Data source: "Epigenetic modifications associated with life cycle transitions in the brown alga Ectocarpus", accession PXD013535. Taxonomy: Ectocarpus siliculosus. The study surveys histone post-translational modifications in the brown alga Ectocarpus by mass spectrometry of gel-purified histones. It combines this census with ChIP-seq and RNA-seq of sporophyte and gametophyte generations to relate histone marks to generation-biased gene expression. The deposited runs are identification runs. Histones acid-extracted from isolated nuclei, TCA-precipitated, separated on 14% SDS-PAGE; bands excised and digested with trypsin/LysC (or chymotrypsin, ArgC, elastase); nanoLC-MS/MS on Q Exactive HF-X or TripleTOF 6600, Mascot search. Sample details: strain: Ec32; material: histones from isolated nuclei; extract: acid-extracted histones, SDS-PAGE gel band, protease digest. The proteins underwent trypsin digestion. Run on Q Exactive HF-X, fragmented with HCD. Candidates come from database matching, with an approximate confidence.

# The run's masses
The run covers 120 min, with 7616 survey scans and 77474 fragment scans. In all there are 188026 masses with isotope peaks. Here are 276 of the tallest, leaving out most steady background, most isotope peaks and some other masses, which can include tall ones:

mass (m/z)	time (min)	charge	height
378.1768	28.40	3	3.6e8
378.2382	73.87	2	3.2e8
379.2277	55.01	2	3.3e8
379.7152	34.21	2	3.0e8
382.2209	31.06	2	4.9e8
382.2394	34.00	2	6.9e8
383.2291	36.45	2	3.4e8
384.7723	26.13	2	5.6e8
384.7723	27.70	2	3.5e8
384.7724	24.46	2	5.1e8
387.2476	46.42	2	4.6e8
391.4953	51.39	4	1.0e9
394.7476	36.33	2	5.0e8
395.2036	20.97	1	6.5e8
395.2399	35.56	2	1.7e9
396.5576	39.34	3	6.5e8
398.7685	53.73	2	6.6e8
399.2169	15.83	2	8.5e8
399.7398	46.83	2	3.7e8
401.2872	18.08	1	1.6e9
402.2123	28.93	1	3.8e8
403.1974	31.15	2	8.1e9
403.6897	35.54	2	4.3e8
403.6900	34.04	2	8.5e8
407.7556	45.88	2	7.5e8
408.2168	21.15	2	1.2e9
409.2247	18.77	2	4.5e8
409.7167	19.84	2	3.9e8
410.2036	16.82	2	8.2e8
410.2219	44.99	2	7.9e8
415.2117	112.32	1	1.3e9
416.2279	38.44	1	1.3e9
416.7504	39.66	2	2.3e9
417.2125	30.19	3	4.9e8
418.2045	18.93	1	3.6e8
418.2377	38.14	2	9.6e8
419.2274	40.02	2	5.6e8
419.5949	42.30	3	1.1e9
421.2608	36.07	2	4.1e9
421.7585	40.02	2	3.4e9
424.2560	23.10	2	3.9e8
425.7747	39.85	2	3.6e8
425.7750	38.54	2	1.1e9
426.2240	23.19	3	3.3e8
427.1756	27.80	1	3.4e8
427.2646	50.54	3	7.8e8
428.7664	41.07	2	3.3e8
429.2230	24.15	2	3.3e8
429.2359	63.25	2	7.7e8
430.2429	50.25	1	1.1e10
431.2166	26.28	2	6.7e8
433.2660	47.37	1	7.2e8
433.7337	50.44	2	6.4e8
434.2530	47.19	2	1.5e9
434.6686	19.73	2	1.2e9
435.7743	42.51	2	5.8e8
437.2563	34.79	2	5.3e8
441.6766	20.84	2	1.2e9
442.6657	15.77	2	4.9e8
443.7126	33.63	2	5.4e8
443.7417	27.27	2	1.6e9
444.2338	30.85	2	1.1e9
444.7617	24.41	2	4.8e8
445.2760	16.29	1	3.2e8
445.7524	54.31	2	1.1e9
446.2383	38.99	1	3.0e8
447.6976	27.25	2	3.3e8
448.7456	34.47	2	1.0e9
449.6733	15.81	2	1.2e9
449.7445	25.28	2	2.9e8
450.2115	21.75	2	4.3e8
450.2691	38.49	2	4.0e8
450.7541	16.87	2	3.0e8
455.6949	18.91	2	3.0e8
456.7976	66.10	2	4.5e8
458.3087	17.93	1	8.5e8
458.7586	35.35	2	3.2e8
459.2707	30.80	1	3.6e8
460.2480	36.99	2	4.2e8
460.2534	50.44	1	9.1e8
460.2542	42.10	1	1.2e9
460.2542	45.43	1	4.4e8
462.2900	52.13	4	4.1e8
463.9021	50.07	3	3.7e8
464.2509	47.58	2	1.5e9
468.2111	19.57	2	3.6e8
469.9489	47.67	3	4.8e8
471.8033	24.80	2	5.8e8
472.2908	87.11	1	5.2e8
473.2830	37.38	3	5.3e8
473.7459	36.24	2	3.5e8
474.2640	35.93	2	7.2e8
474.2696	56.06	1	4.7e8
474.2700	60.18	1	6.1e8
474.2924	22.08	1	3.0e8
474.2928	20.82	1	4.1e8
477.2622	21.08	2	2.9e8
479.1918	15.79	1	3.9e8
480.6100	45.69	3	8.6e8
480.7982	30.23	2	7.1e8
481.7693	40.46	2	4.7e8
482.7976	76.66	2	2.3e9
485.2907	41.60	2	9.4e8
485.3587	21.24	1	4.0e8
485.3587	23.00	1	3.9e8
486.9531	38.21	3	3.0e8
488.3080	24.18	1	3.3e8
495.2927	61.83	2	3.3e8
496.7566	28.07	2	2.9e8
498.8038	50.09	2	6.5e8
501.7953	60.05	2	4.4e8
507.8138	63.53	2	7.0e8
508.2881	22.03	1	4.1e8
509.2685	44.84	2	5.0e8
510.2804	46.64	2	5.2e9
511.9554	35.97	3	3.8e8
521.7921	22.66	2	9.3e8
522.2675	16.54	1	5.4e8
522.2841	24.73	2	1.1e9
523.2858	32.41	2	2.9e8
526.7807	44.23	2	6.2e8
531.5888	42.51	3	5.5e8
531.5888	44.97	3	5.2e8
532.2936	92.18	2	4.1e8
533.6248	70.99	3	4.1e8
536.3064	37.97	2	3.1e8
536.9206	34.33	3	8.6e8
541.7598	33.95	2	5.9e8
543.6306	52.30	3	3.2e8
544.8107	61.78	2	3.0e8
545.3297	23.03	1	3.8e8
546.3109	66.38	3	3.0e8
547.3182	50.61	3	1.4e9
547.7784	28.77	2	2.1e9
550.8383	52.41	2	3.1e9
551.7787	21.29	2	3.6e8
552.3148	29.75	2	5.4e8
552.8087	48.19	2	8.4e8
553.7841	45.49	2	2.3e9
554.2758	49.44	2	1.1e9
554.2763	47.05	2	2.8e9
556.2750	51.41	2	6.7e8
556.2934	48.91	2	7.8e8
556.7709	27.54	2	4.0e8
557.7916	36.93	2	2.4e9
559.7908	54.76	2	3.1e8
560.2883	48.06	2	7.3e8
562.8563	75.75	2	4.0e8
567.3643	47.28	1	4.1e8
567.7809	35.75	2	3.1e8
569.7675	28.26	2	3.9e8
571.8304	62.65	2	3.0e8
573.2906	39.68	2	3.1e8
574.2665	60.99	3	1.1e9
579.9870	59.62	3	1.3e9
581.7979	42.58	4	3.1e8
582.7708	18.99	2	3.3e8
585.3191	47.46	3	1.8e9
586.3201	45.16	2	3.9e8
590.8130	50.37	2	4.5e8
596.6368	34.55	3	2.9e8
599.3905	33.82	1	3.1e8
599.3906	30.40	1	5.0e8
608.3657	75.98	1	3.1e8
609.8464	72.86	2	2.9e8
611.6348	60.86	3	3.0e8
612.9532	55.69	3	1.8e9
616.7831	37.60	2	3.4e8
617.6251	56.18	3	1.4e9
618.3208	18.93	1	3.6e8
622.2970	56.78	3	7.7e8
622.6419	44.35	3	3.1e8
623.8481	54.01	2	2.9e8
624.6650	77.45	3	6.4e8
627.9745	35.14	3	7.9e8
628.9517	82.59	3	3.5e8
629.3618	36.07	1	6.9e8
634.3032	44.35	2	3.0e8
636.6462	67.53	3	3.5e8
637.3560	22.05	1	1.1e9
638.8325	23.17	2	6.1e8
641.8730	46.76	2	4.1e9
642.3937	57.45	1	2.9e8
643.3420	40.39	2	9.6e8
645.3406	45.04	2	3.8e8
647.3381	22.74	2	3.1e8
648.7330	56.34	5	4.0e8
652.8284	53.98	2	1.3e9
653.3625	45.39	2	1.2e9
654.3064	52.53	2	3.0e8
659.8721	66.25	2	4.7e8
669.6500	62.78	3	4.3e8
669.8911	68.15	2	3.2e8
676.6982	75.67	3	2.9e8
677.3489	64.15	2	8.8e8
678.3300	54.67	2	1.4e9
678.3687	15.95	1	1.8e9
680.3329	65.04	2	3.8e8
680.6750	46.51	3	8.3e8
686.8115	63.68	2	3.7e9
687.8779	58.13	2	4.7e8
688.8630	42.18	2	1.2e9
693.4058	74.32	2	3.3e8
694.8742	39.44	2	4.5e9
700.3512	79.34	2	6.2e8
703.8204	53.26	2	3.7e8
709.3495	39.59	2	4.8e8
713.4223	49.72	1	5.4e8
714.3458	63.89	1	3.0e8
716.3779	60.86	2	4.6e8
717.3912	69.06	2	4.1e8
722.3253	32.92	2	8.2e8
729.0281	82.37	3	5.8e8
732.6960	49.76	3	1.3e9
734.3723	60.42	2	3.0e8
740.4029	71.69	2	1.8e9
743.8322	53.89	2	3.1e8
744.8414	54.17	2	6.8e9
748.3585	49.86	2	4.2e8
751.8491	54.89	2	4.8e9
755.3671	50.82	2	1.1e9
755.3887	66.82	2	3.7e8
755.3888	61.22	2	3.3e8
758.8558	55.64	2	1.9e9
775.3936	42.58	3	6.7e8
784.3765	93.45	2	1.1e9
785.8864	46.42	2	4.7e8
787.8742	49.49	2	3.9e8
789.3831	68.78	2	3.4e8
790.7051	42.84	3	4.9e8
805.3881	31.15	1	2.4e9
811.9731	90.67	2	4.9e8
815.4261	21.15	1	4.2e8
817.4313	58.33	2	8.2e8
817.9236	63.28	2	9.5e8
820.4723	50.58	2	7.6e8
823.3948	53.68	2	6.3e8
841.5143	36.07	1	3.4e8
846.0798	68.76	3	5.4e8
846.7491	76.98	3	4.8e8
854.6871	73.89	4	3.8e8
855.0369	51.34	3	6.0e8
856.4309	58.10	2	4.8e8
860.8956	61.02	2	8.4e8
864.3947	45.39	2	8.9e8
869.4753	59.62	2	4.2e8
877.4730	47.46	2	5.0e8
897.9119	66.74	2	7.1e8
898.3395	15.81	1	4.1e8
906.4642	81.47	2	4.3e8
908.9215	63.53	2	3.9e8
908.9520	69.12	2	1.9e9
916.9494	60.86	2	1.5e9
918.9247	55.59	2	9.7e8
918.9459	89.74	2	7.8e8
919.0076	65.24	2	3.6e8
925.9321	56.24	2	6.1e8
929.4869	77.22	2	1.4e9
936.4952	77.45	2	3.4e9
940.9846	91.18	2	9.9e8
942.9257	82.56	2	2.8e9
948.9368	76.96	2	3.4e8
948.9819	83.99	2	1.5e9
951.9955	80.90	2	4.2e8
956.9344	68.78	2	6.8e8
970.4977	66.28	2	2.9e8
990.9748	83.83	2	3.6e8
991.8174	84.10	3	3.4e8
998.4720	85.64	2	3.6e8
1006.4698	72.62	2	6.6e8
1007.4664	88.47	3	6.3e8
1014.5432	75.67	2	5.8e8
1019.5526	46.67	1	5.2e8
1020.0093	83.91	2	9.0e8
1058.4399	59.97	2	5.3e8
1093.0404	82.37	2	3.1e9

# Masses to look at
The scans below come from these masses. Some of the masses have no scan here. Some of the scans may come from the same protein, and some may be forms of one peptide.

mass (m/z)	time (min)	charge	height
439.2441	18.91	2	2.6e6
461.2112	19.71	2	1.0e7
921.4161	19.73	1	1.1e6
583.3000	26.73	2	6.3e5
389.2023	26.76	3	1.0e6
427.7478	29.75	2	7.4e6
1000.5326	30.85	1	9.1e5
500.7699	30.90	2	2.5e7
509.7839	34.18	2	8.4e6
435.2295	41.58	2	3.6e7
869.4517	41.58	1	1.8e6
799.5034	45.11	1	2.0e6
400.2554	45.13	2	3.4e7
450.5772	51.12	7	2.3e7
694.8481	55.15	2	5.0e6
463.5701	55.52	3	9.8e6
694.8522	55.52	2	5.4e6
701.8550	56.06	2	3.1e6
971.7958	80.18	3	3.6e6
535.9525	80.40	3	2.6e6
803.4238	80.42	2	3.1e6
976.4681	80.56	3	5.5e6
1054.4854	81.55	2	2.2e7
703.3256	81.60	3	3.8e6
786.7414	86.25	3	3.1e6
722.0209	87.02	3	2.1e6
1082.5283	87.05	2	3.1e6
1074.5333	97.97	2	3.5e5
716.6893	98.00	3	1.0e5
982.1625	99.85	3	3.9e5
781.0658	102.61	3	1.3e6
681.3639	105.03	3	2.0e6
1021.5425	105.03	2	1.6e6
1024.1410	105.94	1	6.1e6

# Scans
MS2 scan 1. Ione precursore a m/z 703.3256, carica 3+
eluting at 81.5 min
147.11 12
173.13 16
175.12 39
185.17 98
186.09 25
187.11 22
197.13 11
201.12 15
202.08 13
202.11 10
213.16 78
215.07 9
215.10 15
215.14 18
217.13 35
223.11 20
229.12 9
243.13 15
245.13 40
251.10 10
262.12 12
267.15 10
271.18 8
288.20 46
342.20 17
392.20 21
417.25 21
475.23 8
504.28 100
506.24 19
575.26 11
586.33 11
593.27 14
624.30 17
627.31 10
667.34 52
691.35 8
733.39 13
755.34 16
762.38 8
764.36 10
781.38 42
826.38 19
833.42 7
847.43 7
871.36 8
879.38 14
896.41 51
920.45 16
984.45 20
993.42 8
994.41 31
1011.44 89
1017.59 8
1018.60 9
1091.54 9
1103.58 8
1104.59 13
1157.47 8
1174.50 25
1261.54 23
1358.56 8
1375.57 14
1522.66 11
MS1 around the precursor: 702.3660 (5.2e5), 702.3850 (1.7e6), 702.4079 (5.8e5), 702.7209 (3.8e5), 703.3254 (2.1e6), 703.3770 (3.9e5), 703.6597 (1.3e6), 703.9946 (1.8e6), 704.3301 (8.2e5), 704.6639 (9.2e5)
Fragment matches: y1 at 175.12, a2 at 185.17, int(NS) at 202.08, b2 at 213.16, int(LE-CO) at 215.14, int(PF-CO) at 217.13, int(SY-CO) at 223.11, int(LE) at 243.13, int(PF) at 245.13, int(SY) at 251.10, int(FN) at 262.12, y2-NH3 at 271.18, y2 at 288.20, b3 at 342.20, int(PFF) at 392.20, y3 at 417.25, y4 at 504.28, int(PFFN) at 506.24, b5 at 586.33, int(PFFNS) at 593.27, y5 at 667.34, b6 at 733.39, y6-NH3 at 764.36, y6 at 781.38, b7 at 847.43, y7-NH3 at 879.38, y7 at 896.41, y8-H2O at 993.42, y8-NH3 at 994.41, y8 at 1011.44, y9-NH3 at 1157.47, y9 at 1174.50, y10 at 1261.54, y11-NH3 at 1358.56, y11 at 1375.57, y12 at 1522.66
Call: VLEPFFNSYDDNYSELR (0.99)

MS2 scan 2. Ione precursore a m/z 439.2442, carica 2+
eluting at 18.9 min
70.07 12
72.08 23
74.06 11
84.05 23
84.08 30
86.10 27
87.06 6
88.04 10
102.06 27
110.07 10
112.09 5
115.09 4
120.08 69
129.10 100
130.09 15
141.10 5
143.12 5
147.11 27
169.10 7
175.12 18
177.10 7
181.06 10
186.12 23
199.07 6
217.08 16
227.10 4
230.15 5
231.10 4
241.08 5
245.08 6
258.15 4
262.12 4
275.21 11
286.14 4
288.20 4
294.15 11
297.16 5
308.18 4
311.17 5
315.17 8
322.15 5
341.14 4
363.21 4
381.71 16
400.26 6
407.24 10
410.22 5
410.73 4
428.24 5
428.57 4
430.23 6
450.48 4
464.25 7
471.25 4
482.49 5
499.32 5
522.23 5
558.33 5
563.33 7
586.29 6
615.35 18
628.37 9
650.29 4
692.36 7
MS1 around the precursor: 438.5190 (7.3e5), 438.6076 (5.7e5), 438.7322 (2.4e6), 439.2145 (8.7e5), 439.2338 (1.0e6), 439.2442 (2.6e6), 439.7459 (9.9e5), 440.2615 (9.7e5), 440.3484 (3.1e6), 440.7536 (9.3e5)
Fragment matches: imm. V at 72.08, imm. E-H2O at 84.05, imm. K-NH3 at 84.08, imm. L/I at 86.10, imm. E at 102.06, y1-H2O at 129.10, y1-NH3 at 130.09, y1 at 147.11, b2-NH3 at 169.10, b2 at 186.12, y2-CH4SO at 230.15, int(EVG) at 286.14, y2 at 294.15, b3-H2O at 297.16, b3 at 315.17, y4-CH4SO at 400.26, precursor-CH4SO 2+ at 407.24, y7 2+ at 410.73, y4 at 464.25, b5 at 471.25, y5-CH4SO at 499.32, y5 at 563.33, y6-CH4SO at 628.37, y6 at 692.36
Call: GKEVGIM[Oxidation]K (0.98)

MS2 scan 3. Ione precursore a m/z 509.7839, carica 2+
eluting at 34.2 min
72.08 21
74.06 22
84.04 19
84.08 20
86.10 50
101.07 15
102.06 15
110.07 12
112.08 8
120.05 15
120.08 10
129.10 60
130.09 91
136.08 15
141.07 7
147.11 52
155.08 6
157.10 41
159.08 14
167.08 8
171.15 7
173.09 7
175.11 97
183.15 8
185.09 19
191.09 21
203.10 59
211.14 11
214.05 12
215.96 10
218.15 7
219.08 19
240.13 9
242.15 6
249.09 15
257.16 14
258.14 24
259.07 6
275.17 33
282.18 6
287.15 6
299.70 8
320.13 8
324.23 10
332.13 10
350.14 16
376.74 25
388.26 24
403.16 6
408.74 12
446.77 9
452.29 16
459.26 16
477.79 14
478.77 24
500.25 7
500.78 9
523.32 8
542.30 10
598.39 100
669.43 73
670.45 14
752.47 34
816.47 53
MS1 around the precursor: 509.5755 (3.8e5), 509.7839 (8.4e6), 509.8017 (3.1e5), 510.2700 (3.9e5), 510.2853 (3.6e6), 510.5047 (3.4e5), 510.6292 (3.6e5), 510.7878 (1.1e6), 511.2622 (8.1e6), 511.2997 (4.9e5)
Fragment matches: a1 at 74.06, imm. Q-NH3 at 84.04, imm. K-NH3 at 84.08, imm. L/I at 86.10, imm. Q at 101.07, y1-H2O at 129.10, y1-NH3 at 130.09, y1 at 147.11, a2 at 175.11, int(PL-CO) at 183.15, b2-H2O at 185.09, int(M[Oxidation]A-CO) at 191.09, b2 at 203.10, int(PL) at 211.14, int(M[Oxidation]A) at 219.08, int(LQ) at 242.15, int(TM[Oxidation]) at 249.09, y2-H2O at 257.16, y2-NH3 at 258.14, y2 at 275.17, int(APL) at 282.18, y5 2+ at 299.70, int(TM[Oxidation]A) at 320.13, int(PLL) at 324.23, b3-H2O at 332.13, b3 at 350.14, y7-CH4SO 2+ at 376.74, y3 at 388.26, b4-H2O at 403.16, y7 2+ at 408.74, int(PLLQ) at 452.29, y8 2+ at 459.26, precursor-CH4SO 2+ at 477.79, precursor-H2O 2+ at 500.78, y5 at 598.39, y6 at 669.43, y7-CH4SO at 752.47, y7 at 816.47
Call: TTM[Oxidation]APLLQK (0.99)

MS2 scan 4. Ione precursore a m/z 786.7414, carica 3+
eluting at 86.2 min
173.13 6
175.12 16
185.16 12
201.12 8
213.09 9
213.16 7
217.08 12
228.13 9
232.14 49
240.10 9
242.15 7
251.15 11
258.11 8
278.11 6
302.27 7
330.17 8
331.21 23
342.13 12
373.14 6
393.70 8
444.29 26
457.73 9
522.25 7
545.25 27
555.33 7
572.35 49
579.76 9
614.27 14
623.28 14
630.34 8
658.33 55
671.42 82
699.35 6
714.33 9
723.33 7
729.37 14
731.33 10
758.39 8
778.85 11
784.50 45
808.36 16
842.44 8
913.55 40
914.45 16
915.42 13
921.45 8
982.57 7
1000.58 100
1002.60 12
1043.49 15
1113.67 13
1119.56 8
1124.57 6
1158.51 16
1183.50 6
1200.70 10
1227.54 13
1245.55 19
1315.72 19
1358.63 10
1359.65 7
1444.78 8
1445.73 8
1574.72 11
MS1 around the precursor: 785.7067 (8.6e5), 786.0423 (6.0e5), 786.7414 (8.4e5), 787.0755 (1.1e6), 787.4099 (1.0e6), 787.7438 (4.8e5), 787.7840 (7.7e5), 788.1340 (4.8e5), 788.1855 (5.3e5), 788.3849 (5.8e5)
Fragment matches: int(SL-CO) at 173.13, y1 at 175.12, int(IV-CO) at 185.16, int(SL) at 201.12, int(IV) at 213.16, int(SE) at 217.08, int(VQ) at 228.13, y2 at 232.14, int(QE-H2O) at 240.10, int(LQ) at 242.15, int(QE) at 258.11, int(LSE) at 330.17, y3 at 331.21, int(QED) at 373.14, b6 2+ at 393.70, y4 at 444.29, b7 2+ at 457.73, b8 2+ at 522.25, b4 at 545.25, y5-NH3 at 555.33, y5 at 572.35, b9 2+ at 579.76, b10-H2O 2+ at 614.27, b10 2+ at 623.28, a5 at 630.34, b5 at 658.33, y6 at 671.42, b12-H2O 2+ at 714.33, b13-H2O 2+ at 778.85, y7 at 784.50, y8 at 913.55, b7 at 914.45, y9-H2O at 982.57, y9 at 1000.58, b8 at 1043.49, y10 at 1113.67, b9 at 1158.51, y11 at 1200.70, b10-H2O at 1227.54, b10 at 1245.55, y12 at 1315.72, b11 at 1358.63, y13 at 1444.78, b13 at 1574.72
Call: C[Carbamidomethyl]RDILQQEDSLSEIVQLVGR (0.99)
Probable second peptide in the scan: LHYGDLTDSTNLM[Oxidation]HIIYEVQPDEIYNLGAMSHVK, 5+, precursor 787.38. Ions: b2 at 251.15, b6 at 699.35, y7 at 729.37, b8 at 915.42, y10 at 1119.56

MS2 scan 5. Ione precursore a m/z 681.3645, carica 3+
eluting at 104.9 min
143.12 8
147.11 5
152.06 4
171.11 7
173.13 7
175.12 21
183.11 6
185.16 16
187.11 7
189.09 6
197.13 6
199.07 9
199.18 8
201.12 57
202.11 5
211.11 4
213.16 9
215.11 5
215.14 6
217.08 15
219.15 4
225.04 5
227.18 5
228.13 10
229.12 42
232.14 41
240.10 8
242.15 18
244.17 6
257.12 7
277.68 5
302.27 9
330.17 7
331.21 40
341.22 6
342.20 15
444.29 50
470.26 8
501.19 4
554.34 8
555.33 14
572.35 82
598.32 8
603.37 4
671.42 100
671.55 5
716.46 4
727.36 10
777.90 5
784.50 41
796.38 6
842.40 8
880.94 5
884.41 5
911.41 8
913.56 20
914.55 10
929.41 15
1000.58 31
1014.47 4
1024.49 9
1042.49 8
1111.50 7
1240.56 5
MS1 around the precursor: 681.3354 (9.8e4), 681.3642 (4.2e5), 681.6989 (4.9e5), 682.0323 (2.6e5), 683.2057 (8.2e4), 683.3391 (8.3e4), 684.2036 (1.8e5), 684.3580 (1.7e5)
Relative to scan 4, this peptide measures about 316.13 Da lighter. Shared peaks include that scan's y1, y2, y3, y4, y5, y6, y7 and y9. Shifted by that mass: scan 4's b4 to 229.12 (b2 here), b5 to 342.20 (b3 here), b7 to 598.32 (b5 here), b8 to 727.36 (b6 here), b10 to 929.41 (b8 here).
Fragment matches: y1 at 175.12, int(IV-CO) at 185.16, int(SE-CO) at 189.09, int(SE-H2O) at 199.07, int(IL-CO) at 199.18, a2 at 201.12, b2-H2O at 211.11, int(IV) at 213.16, y2-NH3 at 215.11, int(SE) at 217.08, int(IL) at 227.18, int(VQ) at 228.13, b2 at 229.12, y2 at 232.14, int(LQ) at 242.15, int(QQ) at 257.12, int(LSE) at 330.17, y3 at 331.21, int(IVQ) at 341.22, b3 at 342.20, y4 at 444.29, b4 at 470.26, int(QQED) at 501.19, y5-NH3 at 555.33, y5 at 572.35, b5 at 598.32, y6 at 671.42, b6 at 727.36, y7 at 784.50, b8-H2O at 911.41, b8 at 929.41, y9 at 1000.58, b9-H2O at 1024.49, b11-H2O at 1240.56
Call: DILQQEDSLSEIVQLVGR (0.99)

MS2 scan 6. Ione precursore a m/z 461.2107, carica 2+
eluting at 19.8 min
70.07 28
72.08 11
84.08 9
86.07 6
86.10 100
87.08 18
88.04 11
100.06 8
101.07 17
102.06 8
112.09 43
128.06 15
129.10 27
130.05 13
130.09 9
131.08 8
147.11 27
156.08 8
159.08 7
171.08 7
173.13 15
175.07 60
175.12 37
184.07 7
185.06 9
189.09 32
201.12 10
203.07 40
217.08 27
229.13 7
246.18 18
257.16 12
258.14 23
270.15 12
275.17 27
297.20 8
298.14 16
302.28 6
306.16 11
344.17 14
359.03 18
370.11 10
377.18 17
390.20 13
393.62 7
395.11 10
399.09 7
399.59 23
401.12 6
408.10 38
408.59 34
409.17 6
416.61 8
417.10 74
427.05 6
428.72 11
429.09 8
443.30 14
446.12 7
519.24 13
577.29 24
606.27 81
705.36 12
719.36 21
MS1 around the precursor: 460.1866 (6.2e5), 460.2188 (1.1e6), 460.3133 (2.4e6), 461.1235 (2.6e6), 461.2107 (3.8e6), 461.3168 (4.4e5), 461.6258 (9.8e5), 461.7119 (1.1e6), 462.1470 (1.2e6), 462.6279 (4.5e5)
Fragment matches: imm. K-NH3 at 84.08, imm. L/I at 86.10, a1 at 88.04, imm. Q at 101.07, imm. E at 102.06, y1-H2O at 129.10, y1-NH3 at 130.09, y1 at 147.11, a2 at 175.07, b2-H2O at 185.06, b2 at 203.07, y2-H2O at 257.16, y2-NH3 at 258.14, y2 at 275.17, b3-H2O at 298.14, y3 at 390.20, y4 at 519.24, y5 at 606.27, y6 at 719.36
Call: DSLSEDQK (0.99)

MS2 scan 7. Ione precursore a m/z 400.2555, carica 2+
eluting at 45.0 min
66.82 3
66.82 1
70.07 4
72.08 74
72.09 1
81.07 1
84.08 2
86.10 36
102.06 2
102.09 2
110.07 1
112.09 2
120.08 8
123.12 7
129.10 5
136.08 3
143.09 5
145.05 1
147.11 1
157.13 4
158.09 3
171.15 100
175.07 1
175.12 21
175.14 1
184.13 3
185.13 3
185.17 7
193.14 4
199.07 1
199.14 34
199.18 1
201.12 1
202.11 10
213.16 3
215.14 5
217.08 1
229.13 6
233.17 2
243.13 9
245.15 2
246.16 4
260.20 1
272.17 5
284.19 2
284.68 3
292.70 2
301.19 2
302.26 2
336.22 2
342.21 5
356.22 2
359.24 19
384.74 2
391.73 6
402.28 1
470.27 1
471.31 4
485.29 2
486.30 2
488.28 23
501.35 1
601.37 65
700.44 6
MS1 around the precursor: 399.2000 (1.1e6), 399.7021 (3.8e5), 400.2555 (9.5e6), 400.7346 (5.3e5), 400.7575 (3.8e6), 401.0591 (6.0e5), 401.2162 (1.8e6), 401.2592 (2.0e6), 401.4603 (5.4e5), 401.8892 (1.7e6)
Fragment matches: imm. V at 72.08, imm. L/I at 86.10, imm. E at 102.06, imm. R-NH3 at 112.09, int(IA-CO) at 157.13, y1-NH3 at 158.09, a2 at 171.15, y1 at 175.12, int(IA) at 185.13, int(VL-CO) at 185.17, b2 at 199.14, int(VL) at 213.16, int(LE-CO) at 215.14, y2-NH3 at 229.13, int(LE) at 243.13, y2 at 246.16, y5 2+ at 301.19, y3-NH3 at 342.21, int(LEI) at 356.22, y3 at 359.24, y4-H2O at 470.27, y4 at 488.28, y5 at 601.37, y6 at 700.44
Call: VVLEIAR (0.95)

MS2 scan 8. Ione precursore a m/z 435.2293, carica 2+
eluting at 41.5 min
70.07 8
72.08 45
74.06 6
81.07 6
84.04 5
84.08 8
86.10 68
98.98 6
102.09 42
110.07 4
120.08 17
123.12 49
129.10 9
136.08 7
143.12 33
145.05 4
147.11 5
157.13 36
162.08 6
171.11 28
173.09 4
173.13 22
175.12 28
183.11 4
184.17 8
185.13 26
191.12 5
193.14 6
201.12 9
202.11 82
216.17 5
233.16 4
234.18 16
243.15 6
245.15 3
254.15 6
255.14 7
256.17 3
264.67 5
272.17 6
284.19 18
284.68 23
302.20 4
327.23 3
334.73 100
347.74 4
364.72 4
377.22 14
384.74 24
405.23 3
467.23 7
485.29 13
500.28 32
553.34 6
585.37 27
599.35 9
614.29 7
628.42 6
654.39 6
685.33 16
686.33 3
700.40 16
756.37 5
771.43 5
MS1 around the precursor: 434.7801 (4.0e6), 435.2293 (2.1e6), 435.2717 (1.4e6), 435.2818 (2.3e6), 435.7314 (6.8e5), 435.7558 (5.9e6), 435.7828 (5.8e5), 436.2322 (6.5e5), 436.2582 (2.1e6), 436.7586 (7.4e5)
Fragment matches: imm. E-H2O at 84.04, imm. L/I at 86.10, imm. F at 120.08, imm. Y at 136.08, a2 at 157.13, y1 at 175.12, b2 at 185.13, b3 at 256.17, y3 at 467.23, y4 at 614.29, y5 at 685.33, y6 at 756.37
Call: LAAFYER (0.99)

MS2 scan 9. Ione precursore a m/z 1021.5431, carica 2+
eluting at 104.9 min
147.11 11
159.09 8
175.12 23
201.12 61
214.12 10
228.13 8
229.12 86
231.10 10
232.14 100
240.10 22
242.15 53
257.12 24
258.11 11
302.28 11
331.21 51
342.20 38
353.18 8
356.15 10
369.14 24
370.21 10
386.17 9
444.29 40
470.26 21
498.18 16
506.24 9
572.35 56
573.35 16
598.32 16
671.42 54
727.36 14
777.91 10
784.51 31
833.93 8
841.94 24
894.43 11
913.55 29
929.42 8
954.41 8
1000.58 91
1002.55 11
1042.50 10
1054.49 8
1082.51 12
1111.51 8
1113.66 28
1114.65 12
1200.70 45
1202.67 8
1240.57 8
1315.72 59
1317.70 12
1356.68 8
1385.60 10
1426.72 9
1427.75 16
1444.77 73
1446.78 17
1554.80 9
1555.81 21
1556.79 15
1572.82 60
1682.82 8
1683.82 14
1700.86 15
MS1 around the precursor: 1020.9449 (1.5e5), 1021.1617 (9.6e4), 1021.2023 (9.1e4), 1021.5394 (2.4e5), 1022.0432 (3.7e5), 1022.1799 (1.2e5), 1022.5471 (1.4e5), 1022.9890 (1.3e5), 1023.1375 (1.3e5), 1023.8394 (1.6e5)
The same neutral mass as scan 5, at another charge and at about the same time. Shared peaks include scan 5's y1, y2, y3, y4, y5, y6, y7 and y9.
Fragment matches: y1 at 175.12, a2 at 201.12, int(VQ) at 228.13, b2 at 229.12, y2 at 232.14, int(QE-H2O) at 240.10, int(LQ) at 242.15, int(QQ) at 257.12, int(QE) at 258.11, y3 at 331.21, b3 at 342.20, int(LQQ) at 370.21, int(QQE) at 386.17, y4 at 444.29, b4 at 470.26, y5 at 572.35, b5 at 598.32, y6 at 671.42, b6 at 727.36, y14-H2O 2+ at 777.91, y7 at 784.51, y15-H2O 2+ at 841.94, y8 at 913.55, b8 at 929.42, y9 at 1000.58, b9 at 1042.50, b10-H2O at 1111.51, y10 at 1113.66, y11 at 1200.70, b11-H2O at 1240.57, y12 at 1315.72, y13-NH3 at 1427.75, y13 at 1444.77, y14-H2O at 1554.80, y14-NH3 at 1555.81, y14 at 1572.82, y15 at 1700.86
Call: DILQQEDSLSEIVQLVGR (0.99)

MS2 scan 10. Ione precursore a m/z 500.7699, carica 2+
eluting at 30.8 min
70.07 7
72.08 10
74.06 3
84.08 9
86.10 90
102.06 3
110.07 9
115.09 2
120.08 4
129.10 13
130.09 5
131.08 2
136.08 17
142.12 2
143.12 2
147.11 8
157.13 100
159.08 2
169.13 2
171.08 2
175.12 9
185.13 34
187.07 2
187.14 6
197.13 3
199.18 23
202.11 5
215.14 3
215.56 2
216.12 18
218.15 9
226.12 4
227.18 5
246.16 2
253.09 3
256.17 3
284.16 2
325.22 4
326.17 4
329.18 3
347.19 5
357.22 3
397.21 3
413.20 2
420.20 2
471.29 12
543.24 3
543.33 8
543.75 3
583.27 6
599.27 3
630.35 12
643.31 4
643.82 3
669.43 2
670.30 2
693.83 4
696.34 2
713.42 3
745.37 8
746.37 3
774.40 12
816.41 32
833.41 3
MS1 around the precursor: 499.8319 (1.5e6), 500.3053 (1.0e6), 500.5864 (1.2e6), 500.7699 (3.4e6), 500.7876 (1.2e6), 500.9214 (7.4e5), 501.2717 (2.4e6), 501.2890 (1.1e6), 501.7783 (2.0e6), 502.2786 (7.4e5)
Fragment matches: imm. P at 70.07, imm. V at 72.08, imm. K-NH3 at 84.08, imm. L/I at 86.10, imm. E at 102.06, y1-H2O at 129.10, y1-NH3 at 130.09, y1 at 147.11, a2 at 157.13, int(AD-CO) at 159.08, int(PV-CO) at 169.13, b2 at 185.13, int(AD) at 187.07, int(PV) at 197.13, y2 at 218.15, b3 at 256.17, int(SPV) at 284.16, int(PVE) at 326.17, y3-H2O at 329.18, y3 at 347.19, int(PVEA) at 397.21, int(SPVE) at 413.20, y6 at 630.35, y7 at 745.37, y8 at 816.41
Call: AIADSPVEAK (0.99)

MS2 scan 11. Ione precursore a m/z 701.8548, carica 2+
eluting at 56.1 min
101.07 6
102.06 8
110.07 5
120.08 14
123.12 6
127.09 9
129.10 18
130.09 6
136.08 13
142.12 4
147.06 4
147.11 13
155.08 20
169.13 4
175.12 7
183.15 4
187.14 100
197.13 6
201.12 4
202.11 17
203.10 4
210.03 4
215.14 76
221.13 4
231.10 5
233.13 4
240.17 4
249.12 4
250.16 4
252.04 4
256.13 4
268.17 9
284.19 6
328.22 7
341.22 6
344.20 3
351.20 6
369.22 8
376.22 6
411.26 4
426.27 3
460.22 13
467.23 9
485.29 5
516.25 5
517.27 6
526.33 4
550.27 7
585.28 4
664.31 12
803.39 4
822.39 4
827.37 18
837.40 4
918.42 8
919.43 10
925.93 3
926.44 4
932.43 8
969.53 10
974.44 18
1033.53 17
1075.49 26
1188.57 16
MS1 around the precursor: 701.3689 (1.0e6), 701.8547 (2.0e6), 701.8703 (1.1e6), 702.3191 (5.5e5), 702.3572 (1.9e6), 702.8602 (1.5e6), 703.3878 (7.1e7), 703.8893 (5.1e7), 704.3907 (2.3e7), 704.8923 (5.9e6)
Fragment matches: imm. Q at 101.07, imm. F at 120.08, y1-H2O at 129.10, y1-NH3 at 130.09, imm. Y at 136.08, y1 at 147.11, a2 at 187.14, b2-H2O at 197.13, b2 at 215.14, int(TF-CO) at 221.13, int(TF) at 249.12, b3 at 328.22, y3 at 376.22, b4-H2O at 411.26, y4 at 550.27, y5 at 664.31, y6 at 827.37, y7 at 974.44, y8 at 1075.49, y9 at 1188.57
Call: TIITFYNC[Propionamide]TQK (0.90)

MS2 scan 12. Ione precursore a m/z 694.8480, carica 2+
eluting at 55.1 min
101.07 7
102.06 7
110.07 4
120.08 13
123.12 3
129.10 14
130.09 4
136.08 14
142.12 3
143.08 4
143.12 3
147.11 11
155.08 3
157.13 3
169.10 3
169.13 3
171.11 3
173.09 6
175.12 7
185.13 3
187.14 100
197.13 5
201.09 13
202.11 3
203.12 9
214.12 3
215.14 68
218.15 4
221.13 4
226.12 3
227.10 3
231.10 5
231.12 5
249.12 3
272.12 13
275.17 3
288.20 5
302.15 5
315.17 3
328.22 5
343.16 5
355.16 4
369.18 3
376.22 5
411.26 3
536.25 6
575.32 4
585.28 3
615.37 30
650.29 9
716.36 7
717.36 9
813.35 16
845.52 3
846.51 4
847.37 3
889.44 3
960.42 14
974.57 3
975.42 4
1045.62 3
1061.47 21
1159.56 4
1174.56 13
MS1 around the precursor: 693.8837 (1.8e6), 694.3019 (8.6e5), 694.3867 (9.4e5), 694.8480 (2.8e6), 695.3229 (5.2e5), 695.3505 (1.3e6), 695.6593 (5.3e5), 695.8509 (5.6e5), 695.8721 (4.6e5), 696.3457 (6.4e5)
Against scan 11, the neutral mass is about 14.01 Da lighter. Recurring here: scan 11's b2, b3, y1 and y3. Moved by the same mass: scan 11's y4 to 536.25, y5 to 650.29, y6 to 813.35, y7 to 960.42, y8 to 1061.47.
Fragment matches: imm. Q at 101.07, imm. F at 120.08, y1-H2O at 129.10, y1-NH3 at 130.09, imm. Y at 136.08, y1 at 147.11, a2 at 187.14, b2-H2O at 197.13, b2 at 215.14, int(TF-CO) at 221.13, int(TF) at 249.12, y2 at 275.17, b3 at 328.22, y3 at 376.22, b4-H2O at 411.26, y4 at 536.25, y5 at 650.29, y6 at 813.35, y7 at 960.42, y8 at 1061.47, y9 at 1174.56
Call: TIITFYNC[Carbamidomethyl]TQK (0.99)

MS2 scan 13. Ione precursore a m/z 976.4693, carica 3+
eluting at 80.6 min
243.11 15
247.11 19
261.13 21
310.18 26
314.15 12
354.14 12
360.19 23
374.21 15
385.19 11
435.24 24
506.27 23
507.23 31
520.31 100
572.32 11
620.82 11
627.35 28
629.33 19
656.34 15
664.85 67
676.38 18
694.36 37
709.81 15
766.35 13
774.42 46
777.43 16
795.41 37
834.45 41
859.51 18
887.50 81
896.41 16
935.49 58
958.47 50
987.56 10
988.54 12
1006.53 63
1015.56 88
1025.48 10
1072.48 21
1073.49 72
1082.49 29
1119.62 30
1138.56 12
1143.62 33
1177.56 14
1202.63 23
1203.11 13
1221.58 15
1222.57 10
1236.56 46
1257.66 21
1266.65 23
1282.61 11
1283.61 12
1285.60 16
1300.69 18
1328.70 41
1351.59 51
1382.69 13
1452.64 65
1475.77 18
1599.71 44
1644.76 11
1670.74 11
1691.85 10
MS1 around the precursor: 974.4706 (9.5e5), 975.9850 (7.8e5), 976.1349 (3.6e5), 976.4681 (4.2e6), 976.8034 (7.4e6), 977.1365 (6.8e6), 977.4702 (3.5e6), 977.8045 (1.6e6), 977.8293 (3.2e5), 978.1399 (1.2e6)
Fragment matches: int(QN) at 243.11, y2 at 310.18, int(QNA) at 314.15, int(PLY) at 374.21, int(C[Propionamide]PL) at 385.19, y4 at 520.31, b10-NH3 2+ at 620.82, b5 at 627.35, b10 2+ at 629.33, b11-NH3 2+ at 656.34, b11 2+ at 664.85, y5 at 694.36, b6 at 774.42, y6 at 795.41, a7 at 859.51, b7 at 887.50, y7 at 958.47, a8 at 987.56, b8 at 1015.56, y8 at 1073.49, b9 at 1143.62, y9 at 1236.56, b10 at 1257.66, b11 at 1328.70, y10 at 1351.59, y11 at 1452.64, b12 at 1475.77, y12 at 1599.71, y13 at 1670.74, b14 at 1691.85
Call: LIREDFLQQNAFTDYDYTC[Propionamide]PLYK (0.90)

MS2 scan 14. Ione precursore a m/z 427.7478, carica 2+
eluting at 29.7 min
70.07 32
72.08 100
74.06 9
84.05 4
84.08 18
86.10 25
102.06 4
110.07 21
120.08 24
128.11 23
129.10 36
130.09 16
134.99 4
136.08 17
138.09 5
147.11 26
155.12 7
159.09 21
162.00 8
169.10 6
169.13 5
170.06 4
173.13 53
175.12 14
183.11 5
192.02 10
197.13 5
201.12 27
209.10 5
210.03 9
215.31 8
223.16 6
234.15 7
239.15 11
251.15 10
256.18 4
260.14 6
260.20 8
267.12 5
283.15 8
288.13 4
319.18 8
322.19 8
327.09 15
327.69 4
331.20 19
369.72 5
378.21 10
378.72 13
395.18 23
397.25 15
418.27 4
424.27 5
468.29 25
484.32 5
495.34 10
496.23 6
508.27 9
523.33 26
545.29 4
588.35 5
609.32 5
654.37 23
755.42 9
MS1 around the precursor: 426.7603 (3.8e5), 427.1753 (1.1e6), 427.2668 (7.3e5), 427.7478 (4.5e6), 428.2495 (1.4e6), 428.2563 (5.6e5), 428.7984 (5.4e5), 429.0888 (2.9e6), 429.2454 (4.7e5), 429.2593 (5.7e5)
Fragment matches: imm. V at 72.08, imm. T at 74.06, imm. K-NH3 at 84.08, imm. L/I at 86.10, imm. H at 110.07, y1-H2O at 129.10, y1-NH3 at 130.09, y1 at 147.11, imm. W at 159.09, a2 at 173.13, b2-H2O at 183.11, b2 at 201.12, int(AH) at 209.10, int(HI-CO) at 223.16, int(HI) at 251.15, int(TW-CO) at 260.14, y2 at 260.20, int(TW) at 288.13, y5-NH3 2+ at 319.18, int(AHI) at 322.19, y5 2+ at 327.69, y6 2+ at 378.21, int(WAH) at 395.18, y3 at 397.25, y4 at 468.29, int(TWAH) at 496.23, int(WAHI) at 508.27, y5 at 654.37, y6 at 755.42
Call: VTWAHIK (0.99)

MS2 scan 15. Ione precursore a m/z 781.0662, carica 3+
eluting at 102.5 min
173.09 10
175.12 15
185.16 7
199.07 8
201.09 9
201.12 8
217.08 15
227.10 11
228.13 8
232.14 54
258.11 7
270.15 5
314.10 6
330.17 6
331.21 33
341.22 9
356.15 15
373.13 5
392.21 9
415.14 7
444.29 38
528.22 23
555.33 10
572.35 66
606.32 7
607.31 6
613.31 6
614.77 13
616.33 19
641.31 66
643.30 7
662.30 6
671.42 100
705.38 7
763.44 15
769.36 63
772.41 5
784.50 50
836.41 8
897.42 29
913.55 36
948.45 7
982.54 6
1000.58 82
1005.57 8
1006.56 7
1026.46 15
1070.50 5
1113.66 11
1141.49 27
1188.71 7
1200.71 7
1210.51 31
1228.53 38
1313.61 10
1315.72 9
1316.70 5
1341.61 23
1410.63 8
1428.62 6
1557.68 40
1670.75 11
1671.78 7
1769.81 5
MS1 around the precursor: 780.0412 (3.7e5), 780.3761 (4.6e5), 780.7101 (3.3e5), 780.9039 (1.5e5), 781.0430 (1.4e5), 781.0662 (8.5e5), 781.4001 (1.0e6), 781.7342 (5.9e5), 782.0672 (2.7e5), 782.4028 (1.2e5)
Against scan 4, this peptide measures about 17.03 Da lighter. The peaks in common include scan 4's y4, y5, y6, y7, y8, y9, y10 and y12. Shifted by that mass: scan 4's b4 to 528.22, b5 to 641.31, b7 to 897.42, b8 to 1026.46, b9 to 1141.49.
Fragment matches: y1 at 175.12, int(SE-H2O) at 199.07, int(SL) at 201.12, int(SE) at 217.08, int(VQ) at 228.13, y2 at 232.14, int(QE) at 258.11, int(LSE) at 330.17, y3 at 331.21, int(IVQ) at 341.22, int(QED) at 373.13, b3 at 415.14, y4 at 444.29, b4 at 528.22, y5-NH3 at 555.33, y5 at 572.35, a5 at 613.31, b10 2+ at 614.77, b5 at 641.31, b11-H2O 2+ at 662.30, y6 at 671.42, b6 at 769.36, y7 at 784.50, b7 at 897.42, y8 at 913.55, y9 at 1000.58, b8 at 1026.46, y10 at 1113.66, b9 at 1141.49, b10-H2O at 1210.51, b10 at 1228.53, a11 at 1313.61, y12 at 1315.72, b11 at 1341.61, b12-H2O at 1410.63, b13 at 1557.68
Call: C[Pyro-carbamidomethyl]RDILQQEDSLSEIVQLVGR (0.70) or something unlisted (0.30)

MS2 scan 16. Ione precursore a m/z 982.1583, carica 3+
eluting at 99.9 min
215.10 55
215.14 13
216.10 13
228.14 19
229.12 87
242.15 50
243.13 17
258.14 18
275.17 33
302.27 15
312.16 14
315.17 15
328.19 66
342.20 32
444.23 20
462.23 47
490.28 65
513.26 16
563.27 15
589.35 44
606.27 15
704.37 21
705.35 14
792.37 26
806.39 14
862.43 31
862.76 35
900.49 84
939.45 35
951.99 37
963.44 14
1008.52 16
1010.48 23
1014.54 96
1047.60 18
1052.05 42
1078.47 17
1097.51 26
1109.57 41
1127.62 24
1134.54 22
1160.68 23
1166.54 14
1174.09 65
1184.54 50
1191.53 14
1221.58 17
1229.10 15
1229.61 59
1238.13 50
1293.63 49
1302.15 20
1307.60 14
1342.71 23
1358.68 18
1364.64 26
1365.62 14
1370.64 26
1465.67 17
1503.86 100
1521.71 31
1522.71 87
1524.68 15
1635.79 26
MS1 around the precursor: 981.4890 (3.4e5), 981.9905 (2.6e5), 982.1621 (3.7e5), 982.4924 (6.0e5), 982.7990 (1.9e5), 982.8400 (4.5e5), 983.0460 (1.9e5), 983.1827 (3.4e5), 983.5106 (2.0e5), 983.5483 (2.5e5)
Compared with scan 5, the neutral mass is about 902.38 Da heavier. Shared peaks include scan 5's b2 and b3. Moved by the same mass: scan 5's y2 to 1134.54 (y10 here).
Fragment matches: b2 at 229.12, y2-NH3 at 258.14, y2 at 275.17, b3 at 342.20, y5 at 606.27, y7 at 806.39, y17 2+ at 951.99, y18 2+ at 1008.52, y19 2+ at 1052.05, y20 2+ at 1109.57, y10 at 1134.54, y21 2+ at 1174.09, y22-H2O 2+ at 1229.10, y22-NH3 2+ at 1229.61, y22 2+ at 1238.13, y23-NH3 2+ at 1293.63, y23 2+ at 1302.15, y24 2+ at 1358.68
Call: DILQQEDSLSEIVQLVGRDSLSEDQK (0.90)

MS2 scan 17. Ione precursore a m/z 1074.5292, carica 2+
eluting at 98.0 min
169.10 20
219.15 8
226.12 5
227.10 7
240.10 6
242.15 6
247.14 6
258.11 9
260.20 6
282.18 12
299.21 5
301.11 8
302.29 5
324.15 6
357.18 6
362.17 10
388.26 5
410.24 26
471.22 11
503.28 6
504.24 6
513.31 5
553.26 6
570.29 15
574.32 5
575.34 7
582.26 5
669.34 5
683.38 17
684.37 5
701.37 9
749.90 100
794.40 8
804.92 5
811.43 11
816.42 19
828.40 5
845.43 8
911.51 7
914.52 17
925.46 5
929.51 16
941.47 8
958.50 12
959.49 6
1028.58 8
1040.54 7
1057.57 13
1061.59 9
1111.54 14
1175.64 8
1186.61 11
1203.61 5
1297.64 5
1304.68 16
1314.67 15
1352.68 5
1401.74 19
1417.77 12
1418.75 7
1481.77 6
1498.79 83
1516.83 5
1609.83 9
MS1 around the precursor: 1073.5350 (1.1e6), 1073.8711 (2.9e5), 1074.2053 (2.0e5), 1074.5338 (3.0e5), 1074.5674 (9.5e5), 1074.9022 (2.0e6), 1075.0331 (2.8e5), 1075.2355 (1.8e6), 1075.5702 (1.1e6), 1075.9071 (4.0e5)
Fragment matches: b3 at 301.11, int(LNE) at 357.18, y5 at 575.34, y13-H2O 2+ at 749.90, y8 at 914.52, y9 at 1061.59, y11 at 1304.68, y12 at 1417.77, y13-H2O at 1498.79, y13 at 1516.83
Call: GNEMAEVLNEFPELTIDVK (0.90)
Probable second peptide in the scan: LVGDANLQFVEQPALQPPEFVINQADQLK, 3+, precursor 1074.57. Ions: y2 at 260.20, y3 at 388.26, b6 at 570.29, b7 at 683.38, b8 at 811.43, y7 at 816.42, y8 at 929.51, b9 at 958.50, y9 at 1028.58, b10 at 1057.57, y10 at 1175.64, b11 at 1186.61, b12 at 1314.67, y12 at 1401.74

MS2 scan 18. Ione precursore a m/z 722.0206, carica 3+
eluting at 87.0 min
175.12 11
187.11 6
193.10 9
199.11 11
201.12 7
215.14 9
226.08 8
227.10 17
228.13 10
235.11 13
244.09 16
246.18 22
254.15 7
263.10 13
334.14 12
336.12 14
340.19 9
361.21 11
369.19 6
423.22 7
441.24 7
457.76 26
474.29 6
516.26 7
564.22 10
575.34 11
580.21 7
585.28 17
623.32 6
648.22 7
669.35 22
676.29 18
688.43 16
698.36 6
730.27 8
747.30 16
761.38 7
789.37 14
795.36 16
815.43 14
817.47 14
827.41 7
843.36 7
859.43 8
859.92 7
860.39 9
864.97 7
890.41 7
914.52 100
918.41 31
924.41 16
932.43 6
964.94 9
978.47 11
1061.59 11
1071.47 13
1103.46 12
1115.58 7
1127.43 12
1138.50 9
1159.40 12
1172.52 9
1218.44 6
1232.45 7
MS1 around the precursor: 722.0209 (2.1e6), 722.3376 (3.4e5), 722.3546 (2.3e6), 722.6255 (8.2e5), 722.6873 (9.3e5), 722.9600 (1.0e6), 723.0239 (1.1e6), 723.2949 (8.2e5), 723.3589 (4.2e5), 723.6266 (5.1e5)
Relative to scan 17, this peptide measures about 16.00 Da heavier. The peaks in common include scan 17's y5, y8 and y9.
Fragment matches: y2 at 246.18, int(PEL) at 340.19, y3 at 361.21, int(PELT) at 441.24, y8 2+ at 457.76, y4 at 474.29, y5 at 575.34, int(PELTID) at 669.35, y6 at 688.43, b7-NH3 at 730.27, b7 at 747.30, y7 at 817.47, b8-NH3 at 843.36, b8 at 860.39, y8 at 914.52, y9 at 1061.59, b10 at 1103.46
Call: GNEM[Oxidation]AEVLNEFPELTIDVK (0.99)

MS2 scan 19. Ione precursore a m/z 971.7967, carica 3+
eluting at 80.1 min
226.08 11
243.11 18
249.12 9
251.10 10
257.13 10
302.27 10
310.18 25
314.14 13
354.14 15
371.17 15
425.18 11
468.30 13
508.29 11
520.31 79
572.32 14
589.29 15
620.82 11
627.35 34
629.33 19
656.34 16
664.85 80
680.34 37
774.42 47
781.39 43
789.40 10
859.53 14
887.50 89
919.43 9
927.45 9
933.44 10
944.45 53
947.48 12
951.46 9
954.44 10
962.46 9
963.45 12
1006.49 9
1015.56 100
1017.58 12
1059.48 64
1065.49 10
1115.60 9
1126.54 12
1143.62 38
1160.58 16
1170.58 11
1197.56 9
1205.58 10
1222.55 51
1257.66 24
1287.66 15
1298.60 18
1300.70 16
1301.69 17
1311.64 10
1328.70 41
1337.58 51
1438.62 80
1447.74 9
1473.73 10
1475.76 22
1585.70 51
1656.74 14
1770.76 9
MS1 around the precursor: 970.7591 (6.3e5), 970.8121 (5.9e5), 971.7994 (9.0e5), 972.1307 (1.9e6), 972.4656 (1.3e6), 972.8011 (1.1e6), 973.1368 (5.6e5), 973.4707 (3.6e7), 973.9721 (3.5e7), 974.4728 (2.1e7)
Compared with scan 13, this peptide measures about 14.02 Da lighter. Shared peaks include that scan's b9, b10, b10 2+, b11, b11 2+, b12, y2 and y4. Shifted by that mass: that scan's y5 to 680.34, y6 to 781.39, y7 to 944.45, y8 to 1059.48, y9 to 1222.55.
Fragment matches: int(QN) at 243.11, int(FT) at 249.12, int(QQ) at 257.13, y2 at 310.18, int(QNA) at 314.14, int(QQN) at 371.17, b8 2+ at 508.29, y4 at 520.31, b9 2+ at 572.32, b10-NH3 2+ at 620.82, b5 at 627.35, b10 2+ at 629.33, b11-NH3 2+ at 656.34, b11 2+ at 664.85, y5 at 680.34, b6 at 774.42, y6 at 781.39, b7 at 887.50, y7 at 944.45, b8 at 1015.56, y8 at 1059.48, b9 at 1143.62, b19 2+ at 1197.56, y9 at 1222.55, b10 at 1257.66, a11 at 1300.70, b11 at 1328.70, y10 at 1337.58, y11 at 1438.62, b12 at 1475.76, y12 at 1585.70, y13 at 1656.74, y14 at 1770.76
Call: LIREDFLQQNAFTDYDYTC[Carbamidomethyl]PLYK (0.99)

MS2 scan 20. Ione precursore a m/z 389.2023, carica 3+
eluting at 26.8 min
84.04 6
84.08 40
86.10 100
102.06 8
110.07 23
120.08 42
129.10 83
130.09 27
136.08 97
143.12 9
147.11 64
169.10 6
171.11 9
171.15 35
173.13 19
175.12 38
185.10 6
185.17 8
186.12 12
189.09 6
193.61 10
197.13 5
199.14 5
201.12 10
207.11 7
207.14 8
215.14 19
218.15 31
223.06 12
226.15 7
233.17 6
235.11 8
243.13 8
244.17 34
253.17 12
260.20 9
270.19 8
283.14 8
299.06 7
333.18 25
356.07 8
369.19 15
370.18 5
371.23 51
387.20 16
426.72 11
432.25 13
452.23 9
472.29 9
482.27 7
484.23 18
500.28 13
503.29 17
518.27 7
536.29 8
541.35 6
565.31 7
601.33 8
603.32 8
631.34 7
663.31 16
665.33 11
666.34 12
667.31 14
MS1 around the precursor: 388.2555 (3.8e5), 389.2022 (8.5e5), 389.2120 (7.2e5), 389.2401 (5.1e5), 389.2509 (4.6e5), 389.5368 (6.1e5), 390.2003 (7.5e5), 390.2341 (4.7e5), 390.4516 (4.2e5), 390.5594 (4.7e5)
Fragment matches: imm. E-H2O at 84.04, imm. K-NH3 at 84.08, imm. E at 102.06, imm. F at 120.08, y1-H2O at 129.10, y1-NH3 at 130.09, y1 at 147.11, a2 at 171.15, b2 at 199.14, y2-H2O at 226.15, y2 at 244.17, y7 2+ at 426.72, y8-CH4SO 2+ at 452.23, y8 2+ at 484.23, y5-CH4SO at 603.32, y5 at 667.31
Call: VVDGKFM[Oxidation]EPK (0.99)

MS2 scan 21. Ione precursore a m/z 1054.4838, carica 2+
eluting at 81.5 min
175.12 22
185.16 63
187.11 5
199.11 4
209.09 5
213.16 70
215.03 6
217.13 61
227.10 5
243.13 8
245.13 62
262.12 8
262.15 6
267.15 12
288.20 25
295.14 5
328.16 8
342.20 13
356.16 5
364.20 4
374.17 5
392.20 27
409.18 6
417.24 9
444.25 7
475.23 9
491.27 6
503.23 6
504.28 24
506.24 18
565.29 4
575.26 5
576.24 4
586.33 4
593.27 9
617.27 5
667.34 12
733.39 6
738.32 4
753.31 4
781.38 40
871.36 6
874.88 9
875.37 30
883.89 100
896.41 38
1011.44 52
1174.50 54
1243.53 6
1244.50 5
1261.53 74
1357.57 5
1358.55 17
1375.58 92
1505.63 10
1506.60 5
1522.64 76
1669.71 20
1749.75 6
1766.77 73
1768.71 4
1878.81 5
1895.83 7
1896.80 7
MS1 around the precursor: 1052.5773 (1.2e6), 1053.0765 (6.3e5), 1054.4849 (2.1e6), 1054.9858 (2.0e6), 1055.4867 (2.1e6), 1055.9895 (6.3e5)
The same neutral mass as scan 1, at another charge and at about the same time. Recurring here: that scan's y5, y6, y7, y8, y9, y10, y11 and y12.
Fragment matches: y1 at 175.12, a2 at 185.16, int(EP-CO) at 199.11, int(EP-H2O) at 209.09, b2 at 213.16, int(PF-CO) at 217.13, int(EP) at 227.10, int(LE) at 243.13, int(PF) at 245.13, int(FN) at 262.12, int(FF-CO) at 267.15, y2 at 288.20, int(FF) at 295.14, b3 at 342.20, int(EPF-H2O) at 356.16, int(EPF) at 374.17, int(PFF) at 392.20, y3 at 417.24, y4 at 504.28, int(PFFN) at 506.24, int(PFFNS) at 593.27, y5 at 667.34, b6 at 733.39, y12-NH3 2+ at 753.31, y6 at 781.38, y14-H2O 2+ at 874.88, y14-NH3 2+ at 875.37, y14 2+ at 883.89, y7 at 896.41, y8 at 1011.44, y9 at 1174.50, y10-H2O at 1243.53, y10-NH3 at 1244.50, y10 at 1261.53, y11-H2O at 1357.57, y11-NH3 at 1358.55, y11 at 1375.58, y12-NH3 at 1505.63, y12 at 1522.64, y13 at 1669.71, y14-NH3 at 1749.75, y14 at 1766.77
Call: VLEPFFNSYDDNYSELR (0.99)

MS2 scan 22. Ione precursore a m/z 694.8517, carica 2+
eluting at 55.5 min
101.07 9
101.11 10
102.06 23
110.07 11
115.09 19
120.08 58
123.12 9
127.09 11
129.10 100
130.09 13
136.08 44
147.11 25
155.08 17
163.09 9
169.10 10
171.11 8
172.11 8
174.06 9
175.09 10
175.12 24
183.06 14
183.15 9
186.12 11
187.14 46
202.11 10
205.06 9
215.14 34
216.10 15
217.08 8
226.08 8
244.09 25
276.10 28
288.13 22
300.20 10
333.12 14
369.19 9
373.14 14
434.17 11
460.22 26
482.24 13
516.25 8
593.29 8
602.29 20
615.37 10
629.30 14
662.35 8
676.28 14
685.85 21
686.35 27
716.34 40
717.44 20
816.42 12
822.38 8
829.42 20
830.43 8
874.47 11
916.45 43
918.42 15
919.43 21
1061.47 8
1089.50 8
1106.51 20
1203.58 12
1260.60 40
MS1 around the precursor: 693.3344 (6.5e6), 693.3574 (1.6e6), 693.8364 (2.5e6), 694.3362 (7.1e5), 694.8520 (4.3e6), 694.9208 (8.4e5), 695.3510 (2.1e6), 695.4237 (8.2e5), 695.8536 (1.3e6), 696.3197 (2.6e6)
Same precursor as scan 12 and at about the same time. The peaks in common include that scan's b2, y1 and y8.
Fragment matches: imm. Q at 101.07, imm. K at 101.11, imm. F at 120.08, y1-H2O at 129.10, y1-NH3 at 130.09, imm. Y at 136.08, y1 at 147.11, a2 at 187.14, b2 at 215.14, precursor-H2O 2+ at 685.85, precursor-NH3 2+ at 686.35, y8 at 1061.47
Call: TIITFYNC[Carbamidomethyl]TQK (0.85) or something unlisted (0.15)

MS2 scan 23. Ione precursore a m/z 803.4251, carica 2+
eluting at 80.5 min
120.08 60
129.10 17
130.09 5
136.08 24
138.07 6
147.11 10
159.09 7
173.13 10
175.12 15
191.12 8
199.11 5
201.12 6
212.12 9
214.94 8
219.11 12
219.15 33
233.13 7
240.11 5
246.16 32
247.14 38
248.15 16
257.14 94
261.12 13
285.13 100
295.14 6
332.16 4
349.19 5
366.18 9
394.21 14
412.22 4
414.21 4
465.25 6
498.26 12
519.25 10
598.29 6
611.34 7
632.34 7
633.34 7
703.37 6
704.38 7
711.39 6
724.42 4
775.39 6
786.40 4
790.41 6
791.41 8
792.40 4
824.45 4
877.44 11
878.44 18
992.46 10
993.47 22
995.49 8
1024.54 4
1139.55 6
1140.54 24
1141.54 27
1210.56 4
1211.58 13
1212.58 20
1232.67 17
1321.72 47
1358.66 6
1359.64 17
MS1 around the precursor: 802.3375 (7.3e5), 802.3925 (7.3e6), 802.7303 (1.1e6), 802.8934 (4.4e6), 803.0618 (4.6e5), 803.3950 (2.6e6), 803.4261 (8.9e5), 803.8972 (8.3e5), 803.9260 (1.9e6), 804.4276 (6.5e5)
Fragment matches: imm. F at 120.08, y1-H2O at 129.10, y1-NH3 at 130.09, imm. Y at 136.08, y1 at 147.11, imm. W at 159.09, a2 at 257.14, b2 at 285.13, int(FPS) at 332.16, int(PSLN) at 412.22, int(LNW) at 414.21, y4 at 498.26, int(PSLNW) at 598.29, y5 at 611.34, y6 at 724.42, y11 at 1321.72
Call: HFPSLNWLISYTK (0.99)

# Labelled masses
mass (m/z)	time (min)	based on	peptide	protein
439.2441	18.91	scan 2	GKEVGIM[Oxidation]K	H(+)-transporting two-sector ATPase (D8LGA9)
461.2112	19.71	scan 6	DSLSEDQK	H(+)-transporting two-sector ATPase (D8LGA9)
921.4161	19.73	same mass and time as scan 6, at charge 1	DSLSEDQK	H(+)-transporting two-sector ATPase (D8LGA9)
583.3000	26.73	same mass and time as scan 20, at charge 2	VVDGKFM[Oxidation]EPK	H(+)-transporting two-sector ATPase (D8LGA9)
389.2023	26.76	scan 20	VVDGKFM[Oxidation]EPK	H(+)-transporting two-sector ATPase (D8LGA9)
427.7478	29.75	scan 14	VTWAHIK	H(+)-transporting two-sector ATPase (D8LGA9)
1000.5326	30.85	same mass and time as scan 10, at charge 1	AIADSPVEAK	H(+)-transporting two-sector ATPase (D8LGA9)
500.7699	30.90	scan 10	AIADSPVEAK	H(+)-transporting two-sector ATPase (D8LGA9)
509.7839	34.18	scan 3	TTM[Oxidation]APLLQK	H(+)-transporting two-sector ATPase (D8LGA9)
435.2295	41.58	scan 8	LAAFYER	H(+)-transporting two-sector ATPase (D8LGA9)
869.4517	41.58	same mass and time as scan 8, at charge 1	LAAFYER	H(+)-transporting two-sector ATPase (D8LGA9)
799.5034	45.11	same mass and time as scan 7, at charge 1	VVLEIAR	H(+)-transporting two-sector ATPase (D8LGA9)
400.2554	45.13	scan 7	VVLEIAR	H(+)-transporting two-sector ATPase (D8LGA9)
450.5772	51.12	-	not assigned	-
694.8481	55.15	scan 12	TIITFYNC[Carbamidomethyl]TQK	H(+)-transporting two-sector ATPase (D8LGA9)
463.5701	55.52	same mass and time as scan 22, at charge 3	TIITFYNC[Carbamidomethyl]TQK	H(+)-transporting two-sector ATPase (D8LGA9)
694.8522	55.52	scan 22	TIITFYNC[Carbamidomethyl]TQK	H(+)-transporting two-sector ATPase (D8LGA9)
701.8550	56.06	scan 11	TIITFYNC[Propionamide]TQK	H(+)-transporting two-sector ATPase (D8LGA9)
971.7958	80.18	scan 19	LIREDFLQQNAFTDYDYTC[Carbamidomethyl]PLYK	H(+)-transporting two-sector ATPase (D8LGA9)
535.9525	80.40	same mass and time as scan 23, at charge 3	HFPSLNWLISYTK	H(+)-transporting two-sector ATPase (D8LGA9)
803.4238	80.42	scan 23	HFPSLNWLISYTK	H(+)-transporting two-sector ATPase (D8LGA9)
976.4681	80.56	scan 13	LIREDFLQQNAFTDYDYTC[Propionamide]PLYK	H(+)-transporting two-sector ATPase (D8LGA9)
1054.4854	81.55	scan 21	VLEPFFNSYDDNYSELR	H(+)-transporting two-sector ATPase (D8LGA9)
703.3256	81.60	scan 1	VLEPFFNSYDDNYSELR	H(+)-transporting two-sector ATPase (D8LGA9)
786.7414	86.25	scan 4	C[Carbamidomethyl]RDILQQEDSLSEIVQLVGR	H(+)-transporting two-sector ATPase (D8LGA9)
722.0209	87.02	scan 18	GNEM[Oxidation]AEVLNEFPELTIDVK	H(+)-transporting two-sector ATPase (D8LGA9)
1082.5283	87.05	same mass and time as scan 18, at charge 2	GNEM[Oxidation]AEVLNEFPELTIDVK	H(+)-transporting two-sector ATPase (D8LGA9)
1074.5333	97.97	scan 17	GNEMAEVLNEFPELTIDVK	H(+)-transporting two-sector ATPase (D8LGA9)
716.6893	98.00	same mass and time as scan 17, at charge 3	GNEMAEVLNEFPELTIDVK	H(+)-transporting two-sector ATPase (D8LGA9)
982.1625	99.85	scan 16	DILQQEDSLSEIVQLVGRDSLSEDQK	H(+)-transporting two-sector ATPase (D8LGA9)
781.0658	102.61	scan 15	C[Pyro-carbamidomethyl]RDILQQEDSLSEIVQLVGR (uncertain)	H(+)-transporting two-sector ATPase (D8LGA9), if the peptide is right
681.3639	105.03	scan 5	DILQQEDSLSEIVQLVGR	H(+)-transporting two-sector ATPase (D8LGA9)
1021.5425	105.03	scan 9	DILQQEDSLSEIVQLVGR	H(+)-transporting two-sector ATPase (D8LGA9)
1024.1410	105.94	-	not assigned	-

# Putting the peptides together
- Scans 1, 2, 3, 4, 5, 6, 7, 8, 9, 10, 11, 12, 13, 14, 16, 17, 18, 19, 20, 21, 22 and 23: 16 peptides of H(+)-transporting two-sector ATPase (Esi_0165_0035, D8LGA9). These scans cover residues 285-311, 386-392, 448-460, 464-480, 483-540 and 547-593 of its 620 residues. Scan 15 may belong here too.